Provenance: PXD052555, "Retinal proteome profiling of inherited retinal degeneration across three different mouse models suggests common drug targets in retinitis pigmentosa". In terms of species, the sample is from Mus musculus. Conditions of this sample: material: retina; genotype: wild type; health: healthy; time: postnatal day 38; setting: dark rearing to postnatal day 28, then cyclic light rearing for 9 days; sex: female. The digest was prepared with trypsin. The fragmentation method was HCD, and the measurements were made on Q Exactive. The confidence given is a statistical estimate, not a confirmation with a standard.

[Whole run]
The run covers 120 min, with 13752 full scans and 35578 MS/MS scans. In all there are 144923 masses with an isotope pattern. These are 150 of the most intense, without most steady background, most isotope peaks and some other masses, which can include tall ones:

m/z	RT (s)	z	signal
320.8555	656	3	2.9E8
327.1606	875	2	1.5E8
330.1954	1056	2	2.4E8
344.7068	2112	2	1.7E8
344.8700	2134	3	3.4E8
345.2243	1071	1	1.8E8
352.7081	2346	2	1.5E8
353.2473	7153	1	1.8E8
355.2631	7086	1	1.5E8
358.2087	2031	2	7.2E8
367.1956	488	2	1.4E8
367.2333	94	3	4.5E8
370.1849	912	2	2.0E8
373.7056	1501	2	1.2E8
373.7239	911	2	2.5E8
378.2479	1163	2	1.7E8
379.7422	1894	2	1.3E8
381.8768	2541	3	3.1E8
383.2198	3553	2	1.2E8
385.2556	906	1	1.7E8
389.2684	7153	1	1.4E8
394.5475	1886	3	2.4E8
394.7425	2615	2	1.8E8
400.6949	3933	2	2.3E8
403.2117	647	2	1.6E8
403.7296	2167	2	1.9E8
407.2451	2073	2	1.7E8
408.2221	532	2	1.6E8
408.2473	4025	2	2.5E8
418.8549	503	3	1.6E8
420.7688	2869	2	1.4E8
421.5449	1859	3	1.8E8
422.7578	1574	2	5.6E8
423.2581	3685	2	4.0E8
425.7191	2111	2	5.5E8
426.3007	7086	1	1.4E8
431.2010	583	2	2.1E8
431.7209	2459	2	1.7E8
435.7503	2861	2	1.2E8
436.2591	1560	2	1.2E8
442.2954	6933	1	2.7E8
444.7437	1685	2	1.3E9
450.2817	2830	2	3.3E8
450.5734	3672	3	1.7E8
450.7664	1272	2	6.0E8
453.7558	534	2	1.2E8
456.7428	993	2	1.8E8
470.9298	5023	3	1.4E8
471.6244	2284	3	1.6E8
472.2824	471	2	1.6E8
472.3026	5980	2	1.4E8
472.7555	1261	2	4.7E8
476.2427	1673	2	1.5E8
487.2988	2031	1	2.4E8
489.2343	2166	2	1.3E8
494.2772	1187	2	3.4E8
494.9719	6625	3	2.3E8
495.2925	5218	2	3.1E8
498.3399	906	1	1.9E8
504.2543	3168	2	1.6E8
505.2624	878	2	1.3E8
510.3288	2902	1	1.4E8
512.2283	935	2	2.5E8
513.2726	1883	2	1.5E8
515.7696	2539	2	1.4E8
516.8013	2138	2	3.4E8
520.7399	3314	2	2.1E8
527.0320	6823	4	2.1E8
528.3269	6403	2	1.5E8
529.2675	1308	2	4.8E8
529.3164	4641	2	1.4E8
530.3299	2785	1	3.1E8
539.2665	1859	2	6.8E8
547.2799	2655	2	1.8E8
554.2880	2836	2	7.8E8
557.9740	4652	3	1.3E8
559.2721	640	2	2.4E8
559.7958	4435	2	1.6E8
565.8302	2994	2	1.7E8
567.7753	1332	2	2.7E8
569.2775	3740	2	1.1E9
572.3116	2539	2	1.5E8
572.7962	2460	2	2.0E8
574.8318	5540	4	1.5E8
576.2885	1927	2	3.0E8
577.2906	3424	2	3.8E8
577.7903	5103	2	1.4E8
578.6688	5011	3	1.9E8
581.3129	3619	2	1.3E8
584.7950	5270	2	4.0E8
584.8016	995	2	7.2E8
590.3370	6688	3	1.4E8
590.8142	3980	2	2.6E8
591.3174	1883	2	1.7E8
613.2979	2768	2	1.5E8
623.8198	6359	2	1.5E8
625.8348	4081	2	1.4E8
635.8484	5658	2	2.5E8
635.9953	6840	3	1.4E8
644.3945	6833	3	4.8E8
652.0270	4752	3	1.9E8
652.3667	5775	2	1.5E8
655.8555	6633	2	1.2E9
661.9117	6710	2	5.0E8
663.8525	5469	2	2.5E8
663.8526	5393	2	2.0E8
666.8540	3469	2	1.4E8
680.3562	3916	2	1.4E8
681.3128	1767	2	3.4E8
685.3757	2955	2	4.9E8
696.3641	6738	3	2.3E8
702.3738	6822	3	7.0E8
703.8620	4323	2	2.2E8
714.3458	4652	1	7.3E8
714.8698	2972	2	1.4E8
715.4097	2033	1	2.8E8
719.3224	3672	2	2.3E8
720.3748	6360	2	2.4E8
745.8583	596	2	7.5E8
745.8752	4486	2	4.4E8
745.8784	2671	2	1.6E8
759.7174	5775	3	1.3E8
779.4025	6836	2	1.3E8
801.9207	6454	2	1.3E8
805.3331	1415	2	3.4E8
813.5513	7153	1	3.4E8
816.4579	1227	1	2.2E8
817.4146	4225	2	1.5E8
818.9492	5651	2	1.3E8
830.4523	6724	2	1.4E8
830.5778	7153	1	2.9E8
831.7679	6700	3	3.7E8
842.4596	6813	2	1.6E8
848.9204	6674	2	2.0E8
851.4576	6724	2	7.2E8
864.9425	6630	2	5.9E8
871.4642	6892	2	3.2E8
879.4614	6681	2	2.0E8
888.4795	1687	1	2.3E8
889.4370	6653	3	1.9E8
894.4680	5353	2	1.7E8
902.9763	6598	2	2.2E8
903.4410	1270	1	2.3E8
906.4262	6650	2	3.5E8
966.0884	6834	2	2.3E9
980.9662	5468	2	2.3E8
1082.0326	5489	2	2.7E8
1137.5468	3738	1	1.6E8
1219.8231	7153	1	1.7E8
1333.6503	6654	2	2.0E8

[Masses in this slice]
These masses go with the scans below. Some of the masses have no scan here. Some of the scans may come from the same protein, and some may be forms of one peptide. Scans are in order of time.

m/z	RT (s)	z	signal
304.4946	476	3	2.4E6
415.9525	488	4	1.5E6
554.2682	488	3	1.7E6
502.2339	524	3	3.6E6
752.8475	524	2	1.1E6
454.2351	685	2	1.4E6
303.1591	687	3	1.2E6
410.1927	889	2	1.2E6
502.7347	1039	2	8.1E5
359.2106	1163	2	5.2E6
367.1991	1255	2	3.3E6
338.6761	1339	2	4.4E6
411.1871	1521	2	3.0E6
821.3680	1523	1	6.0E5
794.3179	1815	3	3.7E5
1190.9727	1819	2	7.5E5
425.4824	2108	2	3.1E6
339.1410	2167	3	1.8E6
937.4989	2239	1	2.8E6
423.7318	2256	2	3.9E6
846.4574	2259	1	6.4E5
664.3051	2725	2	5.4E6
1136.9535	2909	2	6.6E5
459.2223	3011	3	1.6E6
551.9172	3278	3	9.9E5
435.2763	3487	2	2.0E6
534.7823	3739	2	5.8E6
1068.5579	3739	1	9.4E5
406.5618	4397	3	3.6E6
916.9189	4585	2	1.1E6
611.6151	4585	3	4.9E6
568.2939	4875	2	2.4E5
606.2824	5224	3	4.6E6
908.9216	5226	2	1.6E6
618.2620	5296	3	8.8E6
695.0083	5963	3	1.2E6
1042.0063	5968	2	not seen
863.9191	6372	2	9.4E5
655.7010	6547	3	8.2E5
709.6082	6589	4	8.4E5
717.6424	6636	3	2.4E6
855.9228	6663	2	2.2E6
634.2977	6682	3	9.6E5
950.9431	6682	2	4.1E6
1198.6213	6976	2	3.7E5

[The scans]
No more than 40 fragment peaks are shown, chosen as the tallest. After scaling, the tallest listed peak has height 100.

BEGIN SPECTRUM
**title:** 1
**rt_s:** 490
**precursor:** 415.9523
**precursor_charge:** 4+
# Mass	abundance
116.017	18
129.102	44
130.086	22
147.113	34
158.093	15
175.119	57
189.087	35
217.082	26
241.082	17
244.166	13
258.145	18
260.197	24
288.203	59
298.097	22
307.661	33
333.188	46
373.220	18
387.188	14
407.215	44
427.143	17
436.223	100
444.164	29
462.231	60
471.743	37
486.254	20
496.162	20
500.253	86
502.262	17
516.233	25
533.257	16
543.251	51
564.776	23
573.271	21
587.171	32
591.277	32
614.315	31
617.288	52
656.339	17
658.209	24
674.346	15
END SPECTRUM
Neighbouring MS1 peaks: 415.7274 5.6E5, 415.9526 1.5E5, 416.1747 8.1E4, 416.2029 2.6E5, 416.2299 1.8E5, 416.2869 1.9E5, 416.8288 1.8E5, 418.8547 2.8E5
Labelled peaks: 436.223 (b8++), 500.253 (b10++), 129.102 (y1-H2O), 471.743 (b9++), 147.113 (y1), 516.233 (y4-NH3), 564.776 (b11++), 130.086 (y1-NH3), 258.145 (y2-H2O), 533.257 (y4), 387.188 (y3-H2O)
Proposed peptide: RSPTTRGDAGEQEEK [high, 90%]
Source protein: Uncharacterized protein KIAA0513 (Kiaa0513, Q8R0A7)

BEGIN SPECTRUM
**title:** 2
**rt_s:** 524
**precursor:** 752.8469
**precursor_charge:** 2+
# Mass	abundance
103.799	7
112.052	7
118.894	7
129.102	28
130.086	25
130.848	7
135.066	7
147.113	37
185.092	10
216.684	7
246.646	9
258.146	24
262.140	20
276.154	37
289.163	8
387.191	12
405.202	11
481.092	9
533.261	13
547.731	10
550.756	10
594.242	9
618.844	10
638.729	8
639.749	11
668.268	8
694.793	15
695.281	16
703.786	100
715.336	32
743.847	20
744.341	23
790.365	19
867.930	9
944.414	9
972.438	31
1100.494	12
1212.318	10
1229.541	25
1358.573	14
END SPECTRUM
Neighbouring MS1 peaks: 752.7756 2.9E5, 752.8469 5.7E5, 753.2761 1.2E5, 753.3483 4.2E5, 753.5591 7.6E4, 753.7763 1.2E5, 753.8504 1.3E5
Labelled peaks: 147.113 (y1), 276.154 (y2), 715.336 (b7), 972.438 (b10), 129.102 (y1-H2O), 130.086 (y1-NH3), 1229.541 (b12), 258.146 (a3), 744.341 (parent-NH3++), 743.847 (parent-H2O++), 790.365 (y7), 1358.573 (b13), 533.261 (y4), 387.191 (b4), 1100.494 (b11), 405.202 (y3), 550.756 (b11++), 185.092 (b2), 944.414 (y9-H2O)
Proposed peptide: SPTTRGDAGEQEEK [very high, 99%]
Source protein: Uncharacterized protein KIAA0513 (Kiaa0513, Q8R0A7)

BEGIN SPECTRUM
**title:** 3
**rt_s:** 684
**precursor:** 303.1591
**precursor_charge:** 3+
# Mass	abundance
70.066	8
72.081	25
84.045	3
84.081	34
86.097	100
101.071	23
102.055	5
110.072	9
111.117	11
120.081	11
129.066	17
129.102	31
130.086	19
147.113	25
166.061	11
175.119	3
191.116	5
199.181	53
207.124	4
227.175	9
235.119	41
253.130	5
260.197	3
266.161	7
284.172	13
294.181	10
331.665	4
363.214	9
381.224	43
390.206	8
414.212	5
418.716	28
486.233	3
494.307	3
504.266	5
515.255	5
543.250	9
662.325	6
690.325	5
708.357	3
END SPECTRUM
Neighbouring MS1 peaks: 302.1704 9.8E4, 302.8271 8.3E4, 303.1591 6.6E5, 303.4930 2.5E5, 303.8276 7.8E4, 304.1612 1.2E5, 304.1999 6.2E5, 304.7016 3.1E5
Labelled peaks: 84.081 (immonium K-NH3), 129.102 (y1-H2O), 418.716 (y7++), 147.113 (y1), 101.071 (a2), 130.086 (y1-NH3), 129.066 (b2), 120.081 (immonium F), 294.181 (y2), 390.206 (y6++), 102.055 (immonium E), 414.212 (internal-GAER), 84.045 (immonium E-H2O), 486.233 (internal-AERE)
Proposed peptide: AGAEREFK [very high, 99%]
Source protein: ADP/ATP translocase 2 (Slc25a5, P51881)

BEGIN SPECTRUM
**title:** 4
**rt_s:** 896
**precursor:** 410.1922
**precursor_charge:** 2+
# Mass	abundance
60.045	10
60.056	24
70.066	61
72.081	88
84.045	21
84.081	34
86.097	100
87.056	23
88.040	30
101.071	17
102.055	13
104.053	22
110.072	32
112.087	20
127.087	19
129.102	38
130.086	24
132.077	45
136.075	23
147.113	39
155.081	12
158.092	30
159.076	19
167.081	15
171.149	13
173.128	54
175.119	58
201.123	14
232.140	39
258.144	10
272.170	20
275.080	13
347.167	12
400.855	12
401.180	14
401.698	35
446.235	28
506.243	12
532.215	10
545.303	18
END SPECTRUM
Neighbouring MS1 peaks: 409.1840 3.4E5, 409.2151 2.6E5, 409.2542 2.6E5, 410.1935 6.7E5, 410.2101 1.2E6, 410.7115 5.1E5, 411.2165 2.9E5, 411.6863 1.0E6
Labelled peaks: 72.081 (immonium V), 175.119 (y1), 232.140 (y2), 88.040 (immonium D), 158.092 (y1-NH3), 446.235 (y4), 87.056 (a1), 112.087 (immonium R-NH3), 545.303 (y5), 275.080 (b2), 347.167 (y3)
Proposed peptide: NC[Carbamidomethyl]VVDGR [very high, 99%]
Source protein: Retinal guanylyl cyclase 1 (Gucy2e, P52785) (or a close relative)

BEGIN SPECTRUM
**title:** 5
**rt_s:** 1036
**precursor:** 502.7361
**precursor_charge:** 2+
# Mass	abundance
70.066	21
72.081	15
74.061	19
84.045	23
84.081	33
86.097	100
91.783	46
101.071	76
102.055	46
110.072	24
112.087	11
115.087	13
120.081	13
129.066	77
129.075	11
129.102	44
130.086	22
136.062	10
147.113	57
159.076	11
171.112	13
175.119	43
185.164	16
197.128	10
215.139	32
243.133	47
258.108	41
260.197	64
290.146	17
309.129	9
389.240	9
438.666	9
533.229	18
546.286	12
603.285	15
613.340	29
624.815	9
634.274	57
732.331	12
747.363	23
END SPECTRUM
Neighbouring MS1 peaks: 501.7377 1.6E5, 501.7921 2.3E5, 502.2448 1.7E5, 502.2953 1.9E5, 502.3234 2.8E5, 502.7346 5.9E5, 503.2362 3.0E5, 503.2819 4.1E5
Labelled peaks: 86.097 (immonium L/I), 129.066 (b2), 101.071 (a2), 634.274 (y5), 102.055 (immonium E), 175.119 (y1), 258.108 (b3), 747.363 (y6), 84.045 (immonium E-H2O), 74.061 (immonium T), 533.229 (y4), 290.146 (y2), 112.087 (immonium R-NH3), 309.129 (y5-NH3++)
Proposed peptide: GAELTNEDR [very high, 99%]
Source protein: MAGUK p55 subfamily member 4 (Mpp4, Q6P7F1)

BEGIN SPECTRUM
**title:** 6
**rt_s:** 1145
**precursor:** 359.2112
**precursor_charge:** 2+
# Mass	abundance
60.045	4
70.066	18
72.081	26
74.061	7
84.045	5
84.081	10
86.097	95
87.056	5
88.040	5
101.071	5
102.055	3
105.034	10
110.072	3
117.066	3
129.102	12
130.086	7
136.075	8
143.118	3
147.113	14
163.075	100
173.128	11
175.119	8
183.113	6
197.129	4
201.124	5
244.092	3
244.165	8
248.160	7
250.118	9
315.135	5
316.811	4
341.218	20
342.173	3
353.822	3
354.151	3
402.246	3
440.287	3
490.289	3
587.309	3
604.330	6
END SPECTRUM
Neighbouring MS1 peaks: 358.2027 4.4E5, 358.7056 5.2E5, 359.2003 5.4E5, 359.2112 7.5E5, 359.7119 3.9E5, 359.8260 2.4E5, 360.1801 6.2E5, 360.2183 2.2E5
Labelled peaks: 86.097 (immonium L/I), 72.081 (immonium V), 147.113 (y1), 129.102 (y1-H2O), 84.081 (immonium K-NH3), 130.086 (y1-NH3), 74.061 (immonium T), 84.045 (immonium E-H2O), 102.055 (immonium E), 490.289 (y4), 143.118 (a2)
Proposed peptide: AVGETLK [moderate, 65%]
Source protein: Transcription termination factor 2, mitochondrial (Mterf2, Q8BKY8), if the peptide is right

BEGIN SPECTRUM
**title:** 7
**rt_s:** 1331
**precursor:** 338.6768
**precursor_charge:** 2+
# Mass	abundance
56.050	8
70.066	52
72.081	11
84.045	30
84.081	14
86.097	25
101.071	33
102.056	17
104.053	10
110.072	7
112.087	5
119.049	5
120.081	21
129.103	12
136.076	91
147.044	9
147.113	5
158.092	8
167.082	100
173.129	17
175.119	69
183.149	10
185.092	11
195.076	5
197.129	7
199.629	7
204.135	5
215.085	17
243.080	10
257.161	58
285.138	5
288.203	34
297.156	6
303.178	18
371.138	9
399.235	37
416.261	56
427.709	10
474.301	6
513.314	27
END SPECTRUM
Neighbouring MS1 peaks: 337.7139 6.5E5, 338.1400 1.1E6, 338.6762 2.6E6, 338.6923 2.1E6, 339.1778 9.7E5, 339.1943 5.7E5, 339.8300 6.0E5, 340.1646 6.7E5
Labelled peaks: no ion series assigned
Proposed peptide: unassigned

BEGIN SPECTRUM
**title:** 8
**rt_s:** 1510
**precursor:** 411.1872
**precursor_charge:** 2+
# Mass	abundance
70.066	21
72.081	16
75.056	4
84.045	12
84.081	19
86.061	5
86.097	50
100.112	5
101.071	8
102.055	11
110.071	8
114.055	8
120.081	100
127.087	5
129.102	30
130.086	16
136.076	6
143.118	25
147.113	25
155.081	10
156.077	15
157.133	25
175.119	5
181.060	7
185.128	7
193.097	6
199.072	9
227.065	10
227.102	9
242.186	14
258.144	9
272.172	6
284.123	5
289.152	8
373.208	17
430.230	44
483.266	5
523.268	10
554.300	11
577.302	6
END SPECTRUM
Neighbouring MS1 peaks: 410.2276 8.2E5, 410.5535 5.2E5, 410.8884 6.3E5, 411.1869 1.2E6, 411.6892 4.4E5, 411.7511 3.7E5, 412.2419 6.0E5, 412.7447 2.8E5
Labelled peaks: 120.081 (immonium F), 430.230 (y4), 129.102 (y1-H2O), 147.113 (y1), 70.066 (immonium P), 84.081 (immonium K-NH3), 373.208 (y3), 130.086 (y1-NH3), 84.045 (immonium E-H2O), 102.055 (a1), 227.065 (b2-H2O), 155.081 (internal-GP), 258.144 (y2-H2O), 227.102 (internal-PE), 289.152 (y5++), 577.302 (y5), 127.087 (internal-GP-CO), 284.123 (internal-GPE)
Proposed peptide: EDFGPEK [very high, 98%]
Source protein: Microtubule-associated protein 1B (Map1b, P14873)

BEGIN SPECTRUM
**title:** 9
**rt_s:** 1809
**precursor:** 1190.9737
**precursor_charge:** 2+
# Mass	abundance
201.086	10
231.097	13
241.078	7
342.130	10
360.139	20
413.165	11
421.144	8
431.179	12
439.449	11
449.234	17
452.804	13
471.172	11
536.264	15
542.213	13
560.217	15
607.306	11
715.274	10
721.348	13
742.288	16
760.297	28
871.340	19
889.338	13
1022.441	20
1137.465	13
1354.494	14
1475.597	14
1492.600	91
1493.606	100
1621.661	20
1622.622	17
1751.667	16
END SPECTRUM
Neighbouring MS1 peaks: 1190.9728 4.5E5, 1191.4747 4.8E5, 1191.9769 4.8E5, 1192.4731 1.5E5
Labelled peaks: 1493.606 (y15 M+1), 1492.600 (y15), 760.297 (b7), 360.139 (internal-ETE), 1022.441 (y11), 1621.661 (y16), 871.340 (b8-H2O), 449.234 (y5), 742.288 (b7-H2O), 536.264 (y6), 560.217 (b5), 542.213 (b5-H2O), 231.097 (internal-ET), 1137.465 (y12), 721.348 (y8), 889.338 (b8), 431.179 (b4), 413.165 (b4-H2O), 471.172 (internal-PEED), 607.306 (y7), 201.086 (b2), 342.130 (internal-ETE-H2O)
Proposed peptide: AETEEAEEPEEDGEDNASGSASK [very high, 99%]
Source protein: Microtubule-associated protein 1B (Map1b, P14873)

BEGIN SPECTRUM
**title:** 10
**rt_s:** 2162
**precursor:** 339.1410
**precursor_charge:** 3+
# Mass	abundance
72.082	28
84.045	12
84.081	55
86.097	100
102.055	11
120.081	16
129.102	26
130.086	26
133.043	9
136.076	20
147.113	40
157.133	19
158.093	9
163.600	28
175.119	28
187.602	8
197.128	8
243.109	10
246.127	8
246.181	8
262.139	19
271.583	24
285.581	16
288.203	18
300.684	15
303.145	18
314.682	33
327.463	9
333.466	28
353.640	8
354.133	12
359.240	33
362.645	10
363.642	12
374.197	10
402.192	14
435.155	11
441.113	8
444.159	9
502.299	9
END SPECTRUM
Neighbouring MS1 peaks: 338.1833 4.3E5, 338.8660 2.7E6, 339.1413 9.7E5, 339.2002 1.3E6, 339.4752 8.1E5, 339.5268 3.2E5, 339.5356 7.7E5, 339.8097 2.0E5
Labelled peaks: 86.097 (immonium L/I), 84.081 (immonium K-NH3), 147.113 (y1), 333.466 (parent-NH3+++), 129.102 (y1-H2O), 130.086 (y1-NH3), 262.139 (y2), 84.045 (immonium E-H2O), 102.055 (immonium E), 362.645 (y6-H2O++), 133.043 (a1), 246.127 (a2), 441.113 (b3)
Proposed peptide: C[Carbamidomethyl]IEEAIDK, carrying a calcium ion in place of two protons (+37.947 Da) at an undetermined site [low, 40%]
Source protein: Glutamine synthetase (Glul, P15105), if the peptide is right

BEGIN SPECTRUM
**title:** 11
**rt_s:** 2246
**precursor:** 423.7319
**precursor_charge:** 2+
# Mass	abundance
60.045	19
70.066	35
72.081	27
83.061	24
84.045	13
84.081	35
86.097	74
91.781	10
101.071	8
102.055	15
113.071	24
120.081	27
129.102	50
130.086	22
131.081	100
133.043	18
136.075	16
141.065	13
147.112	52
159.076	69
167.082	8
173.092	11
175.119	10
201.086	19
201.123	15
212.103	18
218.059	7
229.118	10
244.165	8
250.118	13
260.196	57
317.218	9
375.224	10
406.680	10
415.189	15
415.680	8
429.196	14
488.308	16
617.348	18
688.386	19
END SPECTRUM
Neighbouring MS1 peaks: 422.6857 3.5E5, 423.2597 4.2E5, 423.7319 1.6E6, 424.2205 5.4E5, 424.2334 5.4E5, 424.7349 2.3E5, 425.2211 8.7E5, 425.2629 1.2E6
Labelled peaks: 131.081 (a2), 86.097 (immonium L/I), 159.076 (b2), 260.196 (y2), 147.112 (y1), 129.102 (y1-H2O), 84.081 (immonium K-NH3), 130.086 (y1-NH3), 688.386 (y6), 60.045 (immonium S), 201.086 (internal-AE), 617.348 (y5), 212.103 (b3-H2O), 488.308 (y4), 102.055 (immonium E), 201.123 (internal-LD-CO), 429.196 (internal-AELD), 141.065 (b2-H2O), 84.045 (immonium E-H2O), 173.092 (internal-AE-CO), 375.224 (y3), 229.118 (internal-LD)
Proposed peptide: ASAELDIK [very high, 99%]
Source protein: Microtubule-associated protein 1B (Map1b, P14873)

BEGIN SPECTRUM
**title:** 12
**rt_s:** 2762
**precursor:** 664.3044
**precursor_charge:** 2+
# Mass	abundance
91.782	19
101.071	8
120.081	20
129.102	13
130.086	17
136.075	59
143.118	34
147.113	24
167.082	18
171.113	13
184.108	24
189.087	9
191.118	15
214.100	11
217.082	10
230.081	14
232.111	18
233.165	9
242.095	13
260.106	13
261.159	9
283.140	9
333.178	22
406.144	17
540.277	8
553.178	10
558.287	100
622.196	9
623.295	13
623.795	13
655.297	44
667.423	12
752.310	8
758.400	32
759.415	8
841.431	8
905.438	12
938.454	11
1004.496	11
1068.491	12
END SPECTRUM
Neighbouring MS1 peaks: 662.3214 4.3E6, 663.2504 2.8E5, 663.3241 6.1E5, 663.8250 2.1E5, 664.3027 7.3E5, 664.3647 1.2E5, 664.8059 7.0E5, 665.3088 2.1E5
Labelled peaks: 558.287 (y5), 136.075 (immonium Y), 655.297 (parent-H2O++), 758.400 (y7), 147.113 (y1), 333.178 (y3), 232.111 (a2), 406.144 (b3-NH3), 130.086 (y1-NH3), 260.106 (b2), 242.095 (b2-H2O), 129.102 (y1-H2O), 905.438 (y8), 1004.496 (y9-CH4SO), 553.178 (b4-NH3), 283.140 (internal-PQG), 101.071 (a1), 540.277 (y5-H2O), 752.310 (b6-H2O)
Proposed peptide: QMYM[Oxidation]SLPQGEK [very high, 99%]
Source protein: Glutamine synthetase (Glul, P15105)

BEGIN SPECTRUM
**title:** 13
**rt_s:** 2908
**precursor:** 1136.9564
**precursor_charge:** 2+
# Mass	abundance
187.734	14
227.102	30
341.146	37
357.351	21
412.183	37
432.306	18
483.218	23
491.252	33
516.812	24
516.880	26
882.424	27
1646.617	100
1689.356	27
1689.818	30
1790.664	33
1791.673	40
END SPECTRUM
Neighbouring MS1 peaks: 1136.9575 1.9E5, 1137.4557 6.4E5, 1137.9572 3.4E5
Labelled peaks: 1646.617 (y13), 1791.673 (y15 M+1), 412.183 (b4), 341.146 (b3), 1790.664 (y15), 491.252 (y4), 227.102 (b2), 483.218 (b5)
Proposed peptide: PENAAGSPDEEDYDYESQEK [high, 90%]
Source protein: Microtubule-associated protein 1B (Map1b, P14873)

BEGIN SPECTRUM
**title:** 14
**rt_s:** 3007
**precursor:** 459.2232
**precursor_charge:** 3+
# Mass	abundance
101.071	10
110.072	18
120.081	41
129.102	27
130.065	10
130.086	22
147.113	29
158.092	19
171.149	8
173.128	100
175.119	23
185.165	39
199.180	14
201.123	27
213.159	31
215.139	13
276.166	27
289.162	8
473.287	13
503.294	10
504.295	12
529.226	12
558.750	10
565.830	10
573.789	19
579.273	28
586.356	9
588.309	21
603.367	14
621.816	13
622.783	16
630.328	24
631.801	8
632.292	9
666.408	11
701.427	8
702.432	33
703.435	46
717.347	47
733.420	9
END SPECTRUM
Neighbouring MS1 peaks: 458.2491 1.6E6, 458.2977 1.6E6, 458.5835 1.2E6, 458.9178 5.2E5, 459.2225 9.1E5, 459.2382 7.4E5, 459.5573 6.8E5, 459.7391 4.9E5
Labelled peaks: 147.113 (y1), 201.123 (y2-NH3), 129.102 (y1-H2O), 130.086 (y1-NH3), 110.072 (immonium H), 622.783 (y12-H2O++), 215.139 (a2), 529.226 (b10++), 558.750 (y11-NH3++), 631.801 (y12++)
Proposed peptide: IEHPGLSIGDTAK + a calcium ion in place of two protons (+37.947 Da) (site open) [very low, 35%]; alternatively EAEEKLPSDTEK [very low, 15%]
Different peptides fit this precursor.
Source protein: High mobility group protein B2 (Hmgb2, P30681), if the peptide is right

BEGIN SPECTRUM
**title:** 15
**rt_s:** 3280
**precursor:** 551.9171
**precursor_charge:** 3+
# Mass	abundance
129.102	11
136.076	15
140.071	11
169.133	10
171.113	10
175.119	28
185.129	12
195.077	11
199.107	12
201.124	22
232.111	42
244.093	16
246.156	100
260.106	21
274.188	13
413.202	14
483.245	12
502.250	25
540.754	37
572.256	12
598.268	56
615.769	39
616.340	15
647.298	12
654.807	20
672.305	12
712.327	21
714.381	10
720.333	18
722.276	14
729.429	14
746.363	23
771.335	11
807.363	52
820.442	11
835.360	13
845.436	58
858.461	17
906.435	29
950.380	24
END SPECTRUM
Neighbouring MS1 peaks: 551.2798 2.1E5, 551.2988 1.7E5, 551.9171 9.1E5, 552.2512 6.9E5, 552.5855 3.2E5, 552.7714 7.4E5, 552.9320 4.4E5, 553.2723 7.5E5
Labelled peaks: 246.156 (y2), 598.268 (y10++), 540.754 (y9++), 175.119 (y1), 712.327 (y12++), 654.807 (y11++), 136.076 (immonium Y), 572.256 (y5-NH3), 483.245 (y8++)
Proposed peptide: ETDIDDRYGDLDAR [very high, 99%]
Source protein: Phosphatidate cytidylyltransferase 1 (Cds1, P98191)

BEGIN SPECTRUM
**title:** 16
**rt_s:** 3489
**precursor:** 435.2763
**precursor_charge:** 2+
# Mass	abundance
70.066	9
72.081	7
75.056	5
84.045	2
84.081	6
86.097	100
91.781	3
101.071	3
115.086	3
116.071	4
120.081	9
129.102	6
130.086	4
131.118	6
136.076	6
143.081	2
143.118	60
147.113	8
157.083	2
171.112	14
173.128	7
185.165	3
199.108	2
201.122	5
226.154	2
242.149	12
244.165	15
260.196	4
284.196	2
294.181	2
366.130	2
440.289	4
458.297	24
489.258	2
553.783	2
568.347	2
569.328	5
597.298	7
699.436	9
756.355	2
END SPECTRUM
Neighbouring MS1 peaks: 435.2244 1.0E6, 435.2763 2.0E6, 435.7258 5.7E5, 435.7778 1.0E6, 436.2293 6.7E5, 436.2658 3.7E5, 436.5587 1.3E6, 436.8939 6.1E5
Labelled peaks: 86.097 (immonium L/I), 143.118 (a2), 458.297 (y4), 171.112 (b2), 242.149 (internal-LQ), 699.436 (y6), 70.066 (immonium P), 147.113 (y1), 84.081 (immonium K-NH3), 129.102 (y1-H2O), 569.328 (y5-NH3), 440.289 (y4-H2O), 260.196 (y2), 130.086 (y1-NH3), 101.071 (immonium Q), 84.045 (immonium Q-NH3), 568.347 (y5-H2O), 284.196 (b3), 199.108 (internal-PT)
Proposed peptide: GILQPTLK [very high, 99%]
Source protein: Phosphatidate cytidylyltransferase 1 (Cds1, P98191)

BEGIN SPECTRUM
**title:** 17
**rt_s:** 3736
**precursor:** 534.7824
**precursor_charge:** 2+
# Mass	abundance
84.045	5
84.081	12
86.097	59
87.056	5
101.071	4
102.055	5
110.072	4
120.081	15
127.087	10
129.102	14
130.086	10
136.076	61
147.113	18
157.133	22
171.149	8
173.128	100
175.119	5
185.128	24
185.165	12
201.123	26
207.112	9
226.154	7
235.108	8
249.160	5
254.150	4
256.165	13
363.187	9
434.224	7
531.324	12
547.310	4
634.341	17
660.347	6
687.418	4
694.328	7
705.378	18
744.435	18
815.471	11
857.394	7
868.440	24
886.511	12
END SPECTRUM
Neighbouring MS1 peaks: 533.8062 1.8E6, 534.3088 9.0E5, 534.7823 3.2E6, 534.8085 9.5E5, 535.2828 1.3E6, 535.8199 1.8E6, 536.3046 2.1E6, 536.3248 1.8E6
Labelled peaks: 173.128 (a2), 136.076 (immonium Y), 86.097 (immonium L/I), 201.123 (b2), 868.440 (y8), 185.128 (internal-LA), 157.133 (internal-LA-CO), 705.378 (y7), 147.113 (y1), 634.341 (y6), 129.102 (y1-H2O), 84.081 (immonium K-NH3), 130.086 (y1-NH3), 207.112 (internal-YA-CO), 363.187 (y3), 235.108 (internal-YA), 434.224 (y4), 102.055 (immonium E), 84.045 (immonium E-H2O), 547.310 (y5)
Proposed peptide: SLYASLASEK [very high, 99%]
Source protein: Microtubule-associated protein 1B (Map1b, P14873)

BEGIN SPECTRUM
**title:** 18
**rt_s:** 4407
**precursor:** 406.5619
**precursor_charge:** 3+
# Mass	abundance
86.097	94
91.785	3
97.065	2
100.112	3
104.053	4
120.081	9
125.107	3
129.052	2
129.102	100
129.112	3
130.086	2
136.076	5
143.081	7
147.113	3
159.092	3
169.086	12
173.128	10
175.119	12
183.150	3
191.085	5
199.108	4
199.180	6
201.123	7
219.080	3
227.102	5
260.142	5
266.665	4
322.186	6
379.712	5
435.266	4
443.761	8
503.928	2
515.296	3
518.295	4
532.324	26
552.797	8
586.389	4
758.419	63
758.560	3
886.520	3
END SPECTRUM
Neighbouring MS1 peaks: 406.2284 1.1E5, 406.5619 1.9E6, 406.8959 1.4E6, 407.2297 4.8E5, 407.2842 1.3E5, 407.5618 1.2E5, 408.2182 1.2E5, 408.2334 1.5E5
Labelled peaks: 86.097 (immonium L/I), 758.419 (y6), 532.324 (y4), 175.119 (y1), 173.128 (a2), 120.081 (immonium F), 443.761 (y7++), 552.797 (y9++), 201.123 (b2), 322.186 (y2), 191.085 (internal-SM-CO), 260.142 (internal-MK), 379.712 (y6++), 227.102 (internal-PE), 266.665 (y4++), 104.053 (immonium M), 199.108 (internal-PE-CO), 435.266 (y3), 886.520 (y7), 129.112 (immonium R), 515.296 (y4-NH3), 219.080 (internal-SM)
Proposed peptide: LSMKPEPLFR [very high, 99%]
Source protein: Microtubule-associated protein 1B (Map1b, P14873)

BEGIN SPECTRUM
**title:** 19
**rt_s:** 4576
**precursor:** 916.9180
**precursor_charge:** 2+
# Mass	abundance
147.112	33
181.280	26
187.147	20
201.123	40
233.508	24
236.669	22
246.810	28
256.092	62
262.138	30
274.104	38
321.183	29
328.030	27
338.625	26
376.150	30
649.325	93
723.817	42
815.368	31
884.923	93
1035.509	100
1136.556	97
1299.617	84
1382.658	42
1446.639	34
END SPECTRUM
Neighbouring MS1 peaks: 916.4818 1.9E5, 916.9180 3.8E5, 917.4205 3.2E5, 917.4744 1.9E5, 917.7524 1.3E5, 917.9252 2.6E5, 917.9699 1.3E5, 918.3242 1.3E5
Labelled peaks: 1035.509 (y8), 1136.556 (y9), 649.325 (y4), 884.923 (parent-CH4SO++), 1299.617 (y10), 256.092 (b3-H2O), 1382.658 (y11-CH4SO), 723.817 (y11++), 274.104 (b3), 1446.639 (y11), 147.112 (y1)
Proposed peptide: GTDIM[Oxidation]YTGTLDC[Carbamidomethyl]WRK [very high, 99%]
Source protein: ADP/ATP translocase 2 (Slc25a5, P51881)

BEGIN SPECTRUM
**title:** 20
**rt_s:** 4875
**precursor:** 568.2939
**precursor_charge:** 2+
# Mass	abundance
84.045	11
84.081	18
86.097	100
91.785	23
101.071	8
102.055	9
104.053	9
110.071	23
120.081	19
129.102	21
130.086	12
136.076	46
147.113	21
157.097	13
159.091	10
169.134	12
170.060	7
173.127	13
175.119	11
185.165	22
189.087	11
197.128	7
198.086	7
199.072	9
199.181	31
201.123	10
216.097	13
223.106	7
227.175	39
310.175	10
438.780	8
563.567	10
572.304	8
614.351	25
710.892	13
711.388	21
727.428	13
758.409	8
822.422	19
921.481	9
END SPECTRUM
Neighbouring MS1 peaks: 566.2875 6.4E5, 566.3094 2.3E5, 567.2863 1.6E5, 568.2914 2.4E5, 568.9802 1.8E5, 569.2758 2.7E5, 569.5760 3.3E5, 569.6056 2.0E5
Labelled peaks: no ion series assigned
Proposed peptide: no reliable match

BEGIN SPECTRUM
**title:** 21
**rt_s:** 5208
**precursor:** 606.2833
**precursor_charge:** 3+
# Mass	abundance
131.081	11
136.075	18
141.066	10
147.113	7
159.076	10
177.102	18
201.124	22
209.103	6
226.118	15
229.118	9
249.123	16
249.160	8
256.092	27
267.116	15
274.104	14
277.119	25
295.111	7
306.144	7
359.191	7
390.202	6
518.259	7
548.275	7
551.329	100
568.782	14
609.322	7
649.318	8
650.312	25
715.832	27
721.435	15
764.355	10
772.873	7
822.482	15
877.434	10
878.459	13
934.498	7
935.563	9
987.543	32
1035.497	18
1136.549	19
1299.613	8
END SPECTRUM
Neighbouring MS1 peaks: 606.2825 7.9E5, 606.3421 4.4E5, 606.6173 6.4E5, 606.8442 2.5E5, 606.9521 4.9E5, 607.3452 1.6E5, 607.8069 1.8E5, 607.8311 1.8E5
Relative to scan 19, this peptide measures about 15.99 Da lighter. Shared peaks include scan 19's b3, y1, y4, y8, y9 and y10. Moved by the same mass, divided by the ion's charge: that scan's y11++ to 715.832.
Labelled peaks: 715.832 (y11++), 256.092 (b3-H2O), 650.312 (y10++), 1136.549 (y9), 1035.497 (y8), 136.075 (immonium Y), 274.104 (b3), 568.782 (y9++), 131.081 (a2), 141.066 (b2-H2O), 159.076 (b2), 764.355 (y5), 877.434 (y6), 649.318 (y4), 1299.613 (y10), 147.113 (y1), 518.259 (y8++)
Proposed peptide: GTDIMYTGTLDC[Carbamidomethyl]WRK [very high, 99%]
Source protein: ADP/ATP translocase 2 (Slc25a5, P51881)

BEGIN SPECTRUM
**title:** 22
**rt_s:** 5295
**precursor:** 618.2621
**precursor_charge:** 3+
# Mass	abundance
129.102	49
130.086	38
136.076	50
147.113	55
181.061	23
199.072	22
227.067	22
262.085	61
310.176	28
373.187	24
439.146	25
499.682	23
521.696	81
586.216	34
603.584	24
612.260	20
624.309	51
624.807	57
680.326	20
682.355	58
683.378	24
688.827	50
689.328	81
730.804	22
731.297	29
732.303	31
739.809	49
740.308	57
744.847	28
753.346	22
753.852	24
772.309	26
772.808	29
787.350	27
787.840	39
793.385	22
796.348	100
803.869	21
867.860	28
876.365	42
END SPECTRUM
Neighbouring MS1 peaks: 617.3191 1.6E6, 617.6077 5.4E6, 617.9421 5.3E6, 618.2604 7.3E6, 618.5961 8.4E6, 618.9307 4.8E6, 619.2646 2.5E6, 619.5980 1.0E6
Labelled peaks: 796.348 (y13++), 262.085 (b2), 682.355 (y5), 740.308 (y12++ M+1), 147.113 (y1), 136.076 (immonium Y), 739.809 (y12++), 129.102 (y1-H2O), 876.365 (y14++), 787.840 (y13-NH3++), 130.086 (y1-NH3), 731.297 (y12-NH3++), 310.176 (y2), 867.860 (y14-NH3++), 787.350 (y13-H2O++), 373.187 (internal-PFQ), 730.804 (y12-H2O++), 793.385 (y6-H2O), 612.260 (parent-H2O+++)
Proposed peptide: TC[Carbamidomethyl]LLNETGDEPFQYK and a calcium ion in place of two protons (+37.947 Da), position not fixed by the fragments [low, 40%]
Source protein: Glutamine synthetase (Glul, P15105), if the peptide is right

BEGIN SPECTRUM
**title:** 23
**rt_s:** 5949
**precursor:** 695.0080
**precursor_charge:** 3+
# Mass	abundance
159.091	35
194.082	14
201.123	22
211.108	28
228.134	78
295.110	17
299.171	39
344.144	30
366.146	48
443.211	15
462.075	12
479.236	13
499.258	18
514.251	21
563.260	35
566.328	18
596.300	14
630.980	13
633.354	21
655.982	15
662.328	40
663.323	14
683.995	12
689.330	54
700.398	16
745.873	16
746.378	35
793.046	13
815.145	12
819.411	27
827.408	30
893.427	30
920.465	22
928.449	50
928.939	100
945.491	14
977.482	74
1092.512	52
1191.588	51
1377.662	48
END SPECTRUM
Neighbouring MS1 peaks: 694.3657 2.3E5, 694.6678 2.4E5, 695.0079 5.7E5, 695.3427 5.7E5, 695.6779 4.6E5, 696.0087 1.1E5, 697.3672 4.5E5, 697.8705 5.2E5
Labelled peaks: 228.134 (b2), 977.482 (y9), 689.330 (y12++), 1092.512 (y10), 1191.588 (y11), 928.449 (y16++), 366.146 (internal-AMY), 1377.662 (y12), 299.171 (b3), 159.091 (immonium W), 827.408 (y14++), 211.108 (b2-NH3), 819.411 (y7), 920.465 (y8), 633.354 (y5), 295.110 (internal-MY), 745.873 (y13++), 596.300 (y11++), 479.236 (internal-AMYI)
Proposed peptide: VQAMYIWVDGTGEGLRC[Carbamidomethyl]K [very high, 99%]
Source protein: Glutamine synthetase (Glul, P15105)
Probable co-eluting peptide: DLDVAVLVGSM[Oxidation]PR, 2+, precursor 694.37. Ions: 344.144 (b3), 443.211 (b4), 514.251 (b5), 563.260 (y5), 662.328 (y6)

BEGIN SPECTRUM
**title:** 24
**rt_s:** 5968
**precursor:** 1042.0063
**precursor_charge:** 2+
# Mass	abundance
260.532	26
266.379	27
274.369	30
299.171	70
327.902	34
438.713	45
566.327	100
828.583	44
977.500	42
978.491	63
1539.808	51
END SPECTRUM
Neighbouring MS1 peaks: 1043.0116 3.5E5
Labelled peaks: 299.171 (b3), 977.500 (y9)
Proposed peptide: VQAMYIWVDGTGEGLRC[Carbamidomethyl]K [low, 60%]
Source protein: Glutamine synthetase (Glul, P15105), if the peptide is right

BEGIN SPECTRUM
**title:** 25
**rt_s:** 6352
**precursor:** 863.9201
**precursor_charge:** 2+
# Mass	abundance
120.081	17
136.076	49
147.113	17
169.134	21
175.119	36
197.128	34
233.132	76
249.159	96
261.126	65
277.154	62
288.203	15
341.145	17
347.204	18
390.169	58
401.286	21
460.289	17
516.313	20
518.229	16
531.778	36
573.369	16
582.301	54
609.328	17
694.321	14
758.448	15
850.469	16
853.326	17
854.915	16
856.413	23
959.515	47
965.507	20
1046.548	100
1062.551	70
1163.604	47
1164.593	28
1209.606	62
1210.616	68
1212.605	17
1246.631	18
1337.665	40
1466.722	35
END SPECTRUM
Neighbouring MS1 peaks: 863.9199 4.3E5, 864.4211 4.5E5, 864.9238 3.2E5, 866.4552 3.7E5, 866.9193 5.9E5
Labelled peaks: 1046.548 (y9), 233.132 (a2), 1210.616 (y10 M+1), 261.126 (b2), 1209.606 (y10), 390.169 (b3), 136.076 (immonium Y), 959.515 (y8), 1337.665 (y11), 175.119 (y1), 1466.722 (y12), 197.128 (b2-CH4SO), 401.286 (y3), 516.313 (y4), 854.915 (parent-H2O++), 518.229 (b4), 288.203 (y2)
Proposed peptide: M[Oxidation]LEQYSSNLEDLIR [very high, 99%]
Source protein: Retinal guanylyl cyclase 1 (Gucy2e, P52785) (or a close relative)

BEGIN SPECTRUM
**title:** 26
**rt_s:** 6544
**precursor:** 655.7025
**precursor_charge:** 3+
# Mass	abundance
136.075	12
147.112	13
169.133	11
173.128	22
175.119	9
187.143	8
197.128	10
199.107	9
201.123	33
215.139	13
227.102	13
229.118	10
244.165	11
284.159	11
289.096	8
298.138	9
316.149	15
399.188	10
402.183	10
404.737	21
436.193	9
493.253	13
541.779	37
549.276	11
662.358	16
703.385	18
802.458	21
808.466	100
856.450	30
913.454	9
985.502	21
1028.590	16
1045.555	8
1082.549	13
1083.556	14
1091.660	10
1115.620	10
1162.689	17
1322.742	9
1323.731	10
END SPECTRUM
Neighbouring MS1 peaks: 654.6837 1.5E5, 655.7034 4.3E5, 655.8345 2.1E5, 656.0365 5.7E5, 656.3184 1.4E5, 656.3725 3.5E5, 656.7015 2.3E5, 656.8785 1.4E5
Labelled peaks: 808.466 (y7), 201.123 (b2), 173.128 (a2), 404.737 (y7++), 1162.689 (y11), 662.358 (internal-PSNHLL), 316.149 (b3), 147.112 (y1), 215.139 (internal-LT), 549.276 (internal-PSNHL), 197.128 (internal-LT-H2O), 1091.660 (y10), 229.118 (internal-DL), 402.183 (internal-IC[Carbamidomethyl]AG), 913.454 (b9-H2O), 298.138 (b3-H2O), 436.193 (internal-PSNH), 289.096 (internal-C[Carbamidomethyl]AG), 187.143 (y3++)
Proposed peptide: ISDLTIC[Carbamidomethyl]AGLIPSNHLLK [high, 90%]
Source protein: MAGUK p55 subfamily member 4 (Mpp4, Q6P7F1)

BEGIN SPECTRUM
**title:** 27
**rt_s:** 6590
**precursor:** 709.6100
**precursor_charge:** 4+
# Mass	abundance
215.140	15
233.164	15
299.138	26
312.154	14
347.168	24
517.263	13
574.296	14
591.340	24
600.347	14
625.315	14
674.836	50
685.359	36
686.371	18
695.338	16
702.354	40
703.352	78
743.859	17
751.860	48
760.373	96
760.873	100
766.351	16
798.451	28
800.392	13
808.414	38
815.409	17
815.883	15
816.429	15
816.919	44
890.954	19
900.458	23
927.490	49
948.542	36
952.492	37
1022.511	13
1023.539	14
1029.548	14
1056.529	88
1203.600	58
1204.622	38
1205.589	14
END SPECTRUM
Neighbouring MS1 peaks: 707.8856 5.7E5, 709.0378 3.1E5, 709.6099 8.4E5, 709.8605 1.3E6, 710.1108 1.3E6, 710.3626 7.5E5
Labelled peaks: 760.873 (y14++ M+1), 760.373 (y14++), 1056.529 (b9), 703.352 (y13++), 1203.600 (b10), 674.836 (y12++), 927.490 (b8), 751.860 (y14-NH3++), 816.919 (y15++), 702.354 (y6), 808.414 (y15-NH3++), 952.492 (y8), 685.359 (b6), 798.451 (b7), 347.168 (y3), 574.296 (y5), 1023.539 (y9)
Proposed peptide: TNRLAELEEFINGPNNAHIQQVGDR [very high, 99%]
Source protein: Clathrin heavy chain 1 (Cltc, Q68FD5)

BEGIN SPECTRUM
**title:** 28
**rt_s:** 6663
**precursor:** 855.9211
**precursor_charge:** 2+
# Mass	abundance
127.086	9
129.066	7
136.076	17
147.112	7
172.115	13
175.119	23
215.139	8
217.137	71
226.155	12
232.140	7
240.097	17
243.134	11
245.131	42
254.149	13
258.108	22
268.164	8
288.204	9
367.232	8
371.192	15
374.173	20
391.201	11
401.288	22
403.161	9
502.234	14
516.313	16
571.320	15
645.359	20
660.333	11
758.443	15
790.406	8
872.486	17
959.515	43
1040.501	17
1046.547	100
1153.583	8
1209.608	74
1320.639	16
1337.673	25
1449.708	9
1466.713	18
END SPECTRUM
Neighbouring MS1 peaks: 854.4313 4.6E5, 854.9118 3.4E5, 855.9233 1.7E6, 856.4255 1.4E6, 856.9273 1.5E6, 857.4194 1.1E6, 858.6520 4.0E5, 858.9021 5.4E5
Against scan 25, the neutral mass is about 16.00 Da lighter. Recurring here: that scan's y2, y3, y4, y8, y9, y10, y11 and y12. Shifted by that mass: scan 25's b2 to 245.131, b3 to 374.173, b4 to 502.234.
Labelled peaks: 1046.547 (y9), 1209.608 (y10), 217.137 (a2), 959.515 (y8), 245.131 (b2), 1337.673 (y11), 175.119 (y1), 258.108 (internal-EQ), 401.288 (y3), 374.173 (b3), 645.359 (y5), 1466.713 (y12), 240.097 (internal-EQ-H2O), 136.076 (immonium Y), 872.486 (y7), 516.313 (y4), 1320.639 (y11-NH3), 758.443 (y6), 371.192 (internal-LEQ), 502.234 (b4), 243.134 (internal-LE), 660.333 (y11-H2O++), 1449.708 (y12-NH3), 288.204 (y2), 790.406 (y13++), 215.139 (internal-LE-CO)
Proposed peptide: MLEQYSSNLEDLIR [very high, 99%]
Source protein: Retinal guanylyl cyclase 1 (Gucy2e, P52785) (or a close relative)

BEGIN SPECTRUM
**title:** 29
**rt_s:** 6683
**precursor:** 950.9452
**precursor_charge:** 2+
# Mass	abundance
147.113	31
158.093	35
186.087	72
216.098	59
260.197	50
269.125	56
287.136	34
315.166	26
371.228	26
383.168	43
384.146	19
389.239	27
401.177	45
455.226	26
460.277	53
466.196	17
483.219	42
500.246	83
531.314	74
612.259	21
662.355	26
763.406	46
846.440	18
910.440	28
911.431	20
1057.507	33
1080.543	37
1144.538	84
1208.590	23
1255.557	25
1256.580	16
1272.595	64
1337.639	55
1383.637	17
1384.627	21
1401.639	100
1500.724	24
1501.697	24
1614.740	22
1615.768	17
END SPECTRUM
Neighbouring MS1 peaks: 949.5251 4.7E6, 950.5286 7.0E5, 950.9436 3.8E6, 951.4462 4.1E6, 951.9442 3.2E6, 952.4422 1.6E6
Labelled peaks: 1401.639 (y12), 1144.538 (y10), 500.246 (b5), 531.314 (y5), 186.087 (b2), 1272.595 (y11), 216.098 (internal-TN), 269.125 (b3-H2O), 1337.639 (y12-CH4SO), 460.277 (y4), 260.197 (y2), 763.406 (y7), 401.177 (b4), 383.168 (b4-H2O), 483.219 (b5-NH3), 1080.543 (y10-CH4SO), 158.093 (a2), 287.136 (b3), 1057.507 (y9), 147.113 (y1), 910.440 (y8), 389.239 (y3), 662.355 (y6), 371.228 (y3-H2O), 315.166 (internal-TNV), 1208.590 (y11-CH4SO), 1614.740 (y14), 612.259 (b6-NH3), 846.440 (y8-CH4SO), 1383.637 (y12-H2O)
Proposed peptide: NATNVEQSFM[Oxidation]TMAAEIK [very high, 99%]
Source protein: Ras-related protein Rab-1A (Rab1a, P62821)

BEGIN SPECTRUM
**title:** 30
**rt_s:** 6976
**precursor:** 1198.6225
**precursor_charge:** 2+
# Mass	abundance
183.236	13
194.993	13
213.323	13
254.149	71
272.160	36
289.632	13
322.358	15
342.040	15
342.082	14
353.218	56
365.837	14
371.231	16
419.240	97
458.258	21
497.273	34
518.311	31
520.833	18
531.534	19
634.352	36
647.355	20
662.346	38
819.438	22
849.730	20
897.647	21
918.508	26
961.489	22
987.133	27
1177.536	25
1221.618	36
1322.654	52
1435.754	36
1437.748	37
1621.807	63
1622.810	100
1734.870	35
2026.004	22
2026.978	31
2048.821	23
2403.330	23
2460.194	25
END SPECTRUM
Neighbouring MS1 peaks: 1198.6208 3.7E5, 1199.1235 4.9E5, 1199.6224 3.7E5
Labelled peaks: no ion series assigned
Proposed peptide: none found

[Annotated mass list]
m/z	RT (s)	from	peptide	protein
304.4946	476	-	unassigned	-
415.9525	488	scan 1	RSPTTRGDAGEQEEK	Kiaa0513
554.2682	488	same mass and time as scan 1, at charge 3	RSPTTRGDAGEQEEK	Kiaa0513
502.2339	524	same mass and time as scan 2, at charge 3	SPTTRGDAGEQEEK	Kiaa0513
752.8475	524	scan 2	SPTTRGDAGEQEEK	Kiaa0513
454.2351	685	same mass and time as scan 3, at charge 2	AGAEREFK	Slc25a5
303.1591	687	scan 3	AGAEREFK	Slc25a5
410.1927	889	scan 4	NC[Carbamidomethyl]VVDGR	Gucy2e (or a close relative)
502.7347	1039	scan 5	GAELTNEDR	Mpp4
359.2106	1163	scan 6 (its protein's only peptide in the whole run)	AVGETLK (uncertain)	Mterf2, if the peptide is right (rests on one peptide)
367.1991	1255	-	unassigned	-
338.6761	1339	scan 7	unassigned	-
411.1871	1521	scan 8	EDFGPEK	Map1b
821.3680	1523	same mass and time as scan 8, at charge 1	EDFGPEK	Map1b
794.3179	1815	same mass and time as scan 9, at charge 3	AETEEAEEPEEDGEDNASGSASK	Map1b
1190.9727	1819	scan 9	AETEEAEEPEEDGEDNASGSASK	Map1b
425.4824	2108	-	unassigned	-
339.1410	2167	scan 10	C[Carbamidomethyl]IEEAIDK, carrying a calcium ion in place of two protons (+37.947 Da) at an undetermined site (only a guess)	Glul, if the peptide is right
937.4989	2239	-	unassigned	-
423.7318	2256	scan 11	ASAELDIK	Map1b
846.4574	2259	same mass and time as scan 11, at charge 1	ASAELDIK	Map1b
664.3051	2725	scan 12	QMYM[Oxidation]SLPQGEK	Glul
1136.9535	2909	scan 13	PENAAGSPDEEDYDYESQEK	Map1b
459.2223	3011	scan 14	IEHPGLSIGDTAK with a calcium ion in place of two protons (+37.947 Da) (unlocalised) (only a guess)	Hmgb2, if the peptide is right
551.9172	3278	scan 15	ETDIDDRYGDLDAR	Cds1
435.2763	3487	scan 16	GILQPTLK	Cds1
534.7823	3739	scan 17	SLYASLASEK	Map1b
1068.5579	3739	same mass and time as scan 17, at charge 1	SLYASLASEK	Map1b
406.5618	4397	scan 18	LSMKPEPLFR	Map1b
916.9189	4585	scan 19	GTDIM[Oxidation]YTGTLDC[Carbamidomethyl]WRK	Slc25a5
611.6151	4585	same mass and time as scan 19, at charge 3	GTDIM[Oxidation]YTGTLDC[Carbamidomethyl]WRK	Slc25a5
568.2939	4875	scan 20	unassigned	-
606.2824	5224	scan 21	GTDIMYTGTLDC[Carbamidomethyl]WRK	Slc25a5
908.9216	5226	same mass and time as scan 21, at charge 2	GTDIMYTGTLDC[Carbamidomethyl]WRK	Slc25a5
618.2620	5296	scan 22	TC[Carbamidomethyl]LLNETGDEPFQYK, carrying a calcium ion in place of two protons (+37.947 Da) at an undetermined site (only a guess)	Glul, if the peptide is right
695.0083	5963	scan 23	VQAMYIWVDGTGEGLRC[Carbamidomethyl]K	Glul
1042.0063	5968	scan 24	VQAMYIWVDGTGEGLRC[Carbamidomethyl]K (uncertain)	Glul, if the peptide is right
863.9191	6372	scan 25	M[Oxidation]LEQYSSNLEDLIR	Gucy2e (or a close relative)
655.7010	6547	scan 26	ISDLTIC[Carbamidomethyl]AGLIPSNHLLK	Mpp4
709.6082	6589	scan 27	TNRLAELEEFINGPNNAHIQQVGDR	Cltc
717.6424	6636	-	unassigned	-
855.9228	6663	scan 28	MLEQYSSNLEDLIR	Gucy2e (or a close relative)
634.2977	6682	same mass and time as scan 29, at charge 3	NATNVEQSFM[Oxidation]TMAAEIK	Rab1a
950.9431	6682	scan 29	NATNVEQSFM[Oxidation]TMAAEIK	Rab1a
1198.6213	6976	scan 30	unassigned	-

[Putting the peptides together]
- Scans 1 and 2: 2 peptides of Uncharacterized protein KIAA0513 (Kiaa0513, Q8R0A7). These scans cover residues 318-332 of its 407 residues.
- Scans 3, 19 and 21: 2 peptides of ADP/ATP translocase 2 (Slc25a5, P51881). These scans cover residues 148-155 and 246-260 of its 298 residues.
- Scans 4, 25 and 28: 2 peptides of Retinal guanylyl cyclase 1 (Gucy2e, P52785). These scans cover residues 674-680 and 826-839 of its 1108 residues. Each could also come from a close relative.
- Scans 5 and 26: 2 peptides of MAGUK p55 subfamily member 4 (Mpp4, Q6P7F1). These scans cover residues 7-15 and 291-308 of its 635 residues.
- Scans 8, 9, 11, 13, 17 and 18: 6 peptides of Microtubule-associated protein 1B (Map1b, P14873). These scans cover residues 391-400, 943-965, 1232-1239, 1465-1471, 1756-1765 and 1871-1890 of its 2464 residues.
- Scans 12 and 23: 2 peptides of Glutamine synthetase (Glul, P15105). These scans cover residues 15-43 of its 373 residues. Scans 10, 22 and 24 may belong here too.
- Scans 15 and 16: 2 peptides of Phosphatidate cytidylyltransferase 1 (Cds1, P98191). These scans cover residues 40-53 and 453-460 of its 461 residues.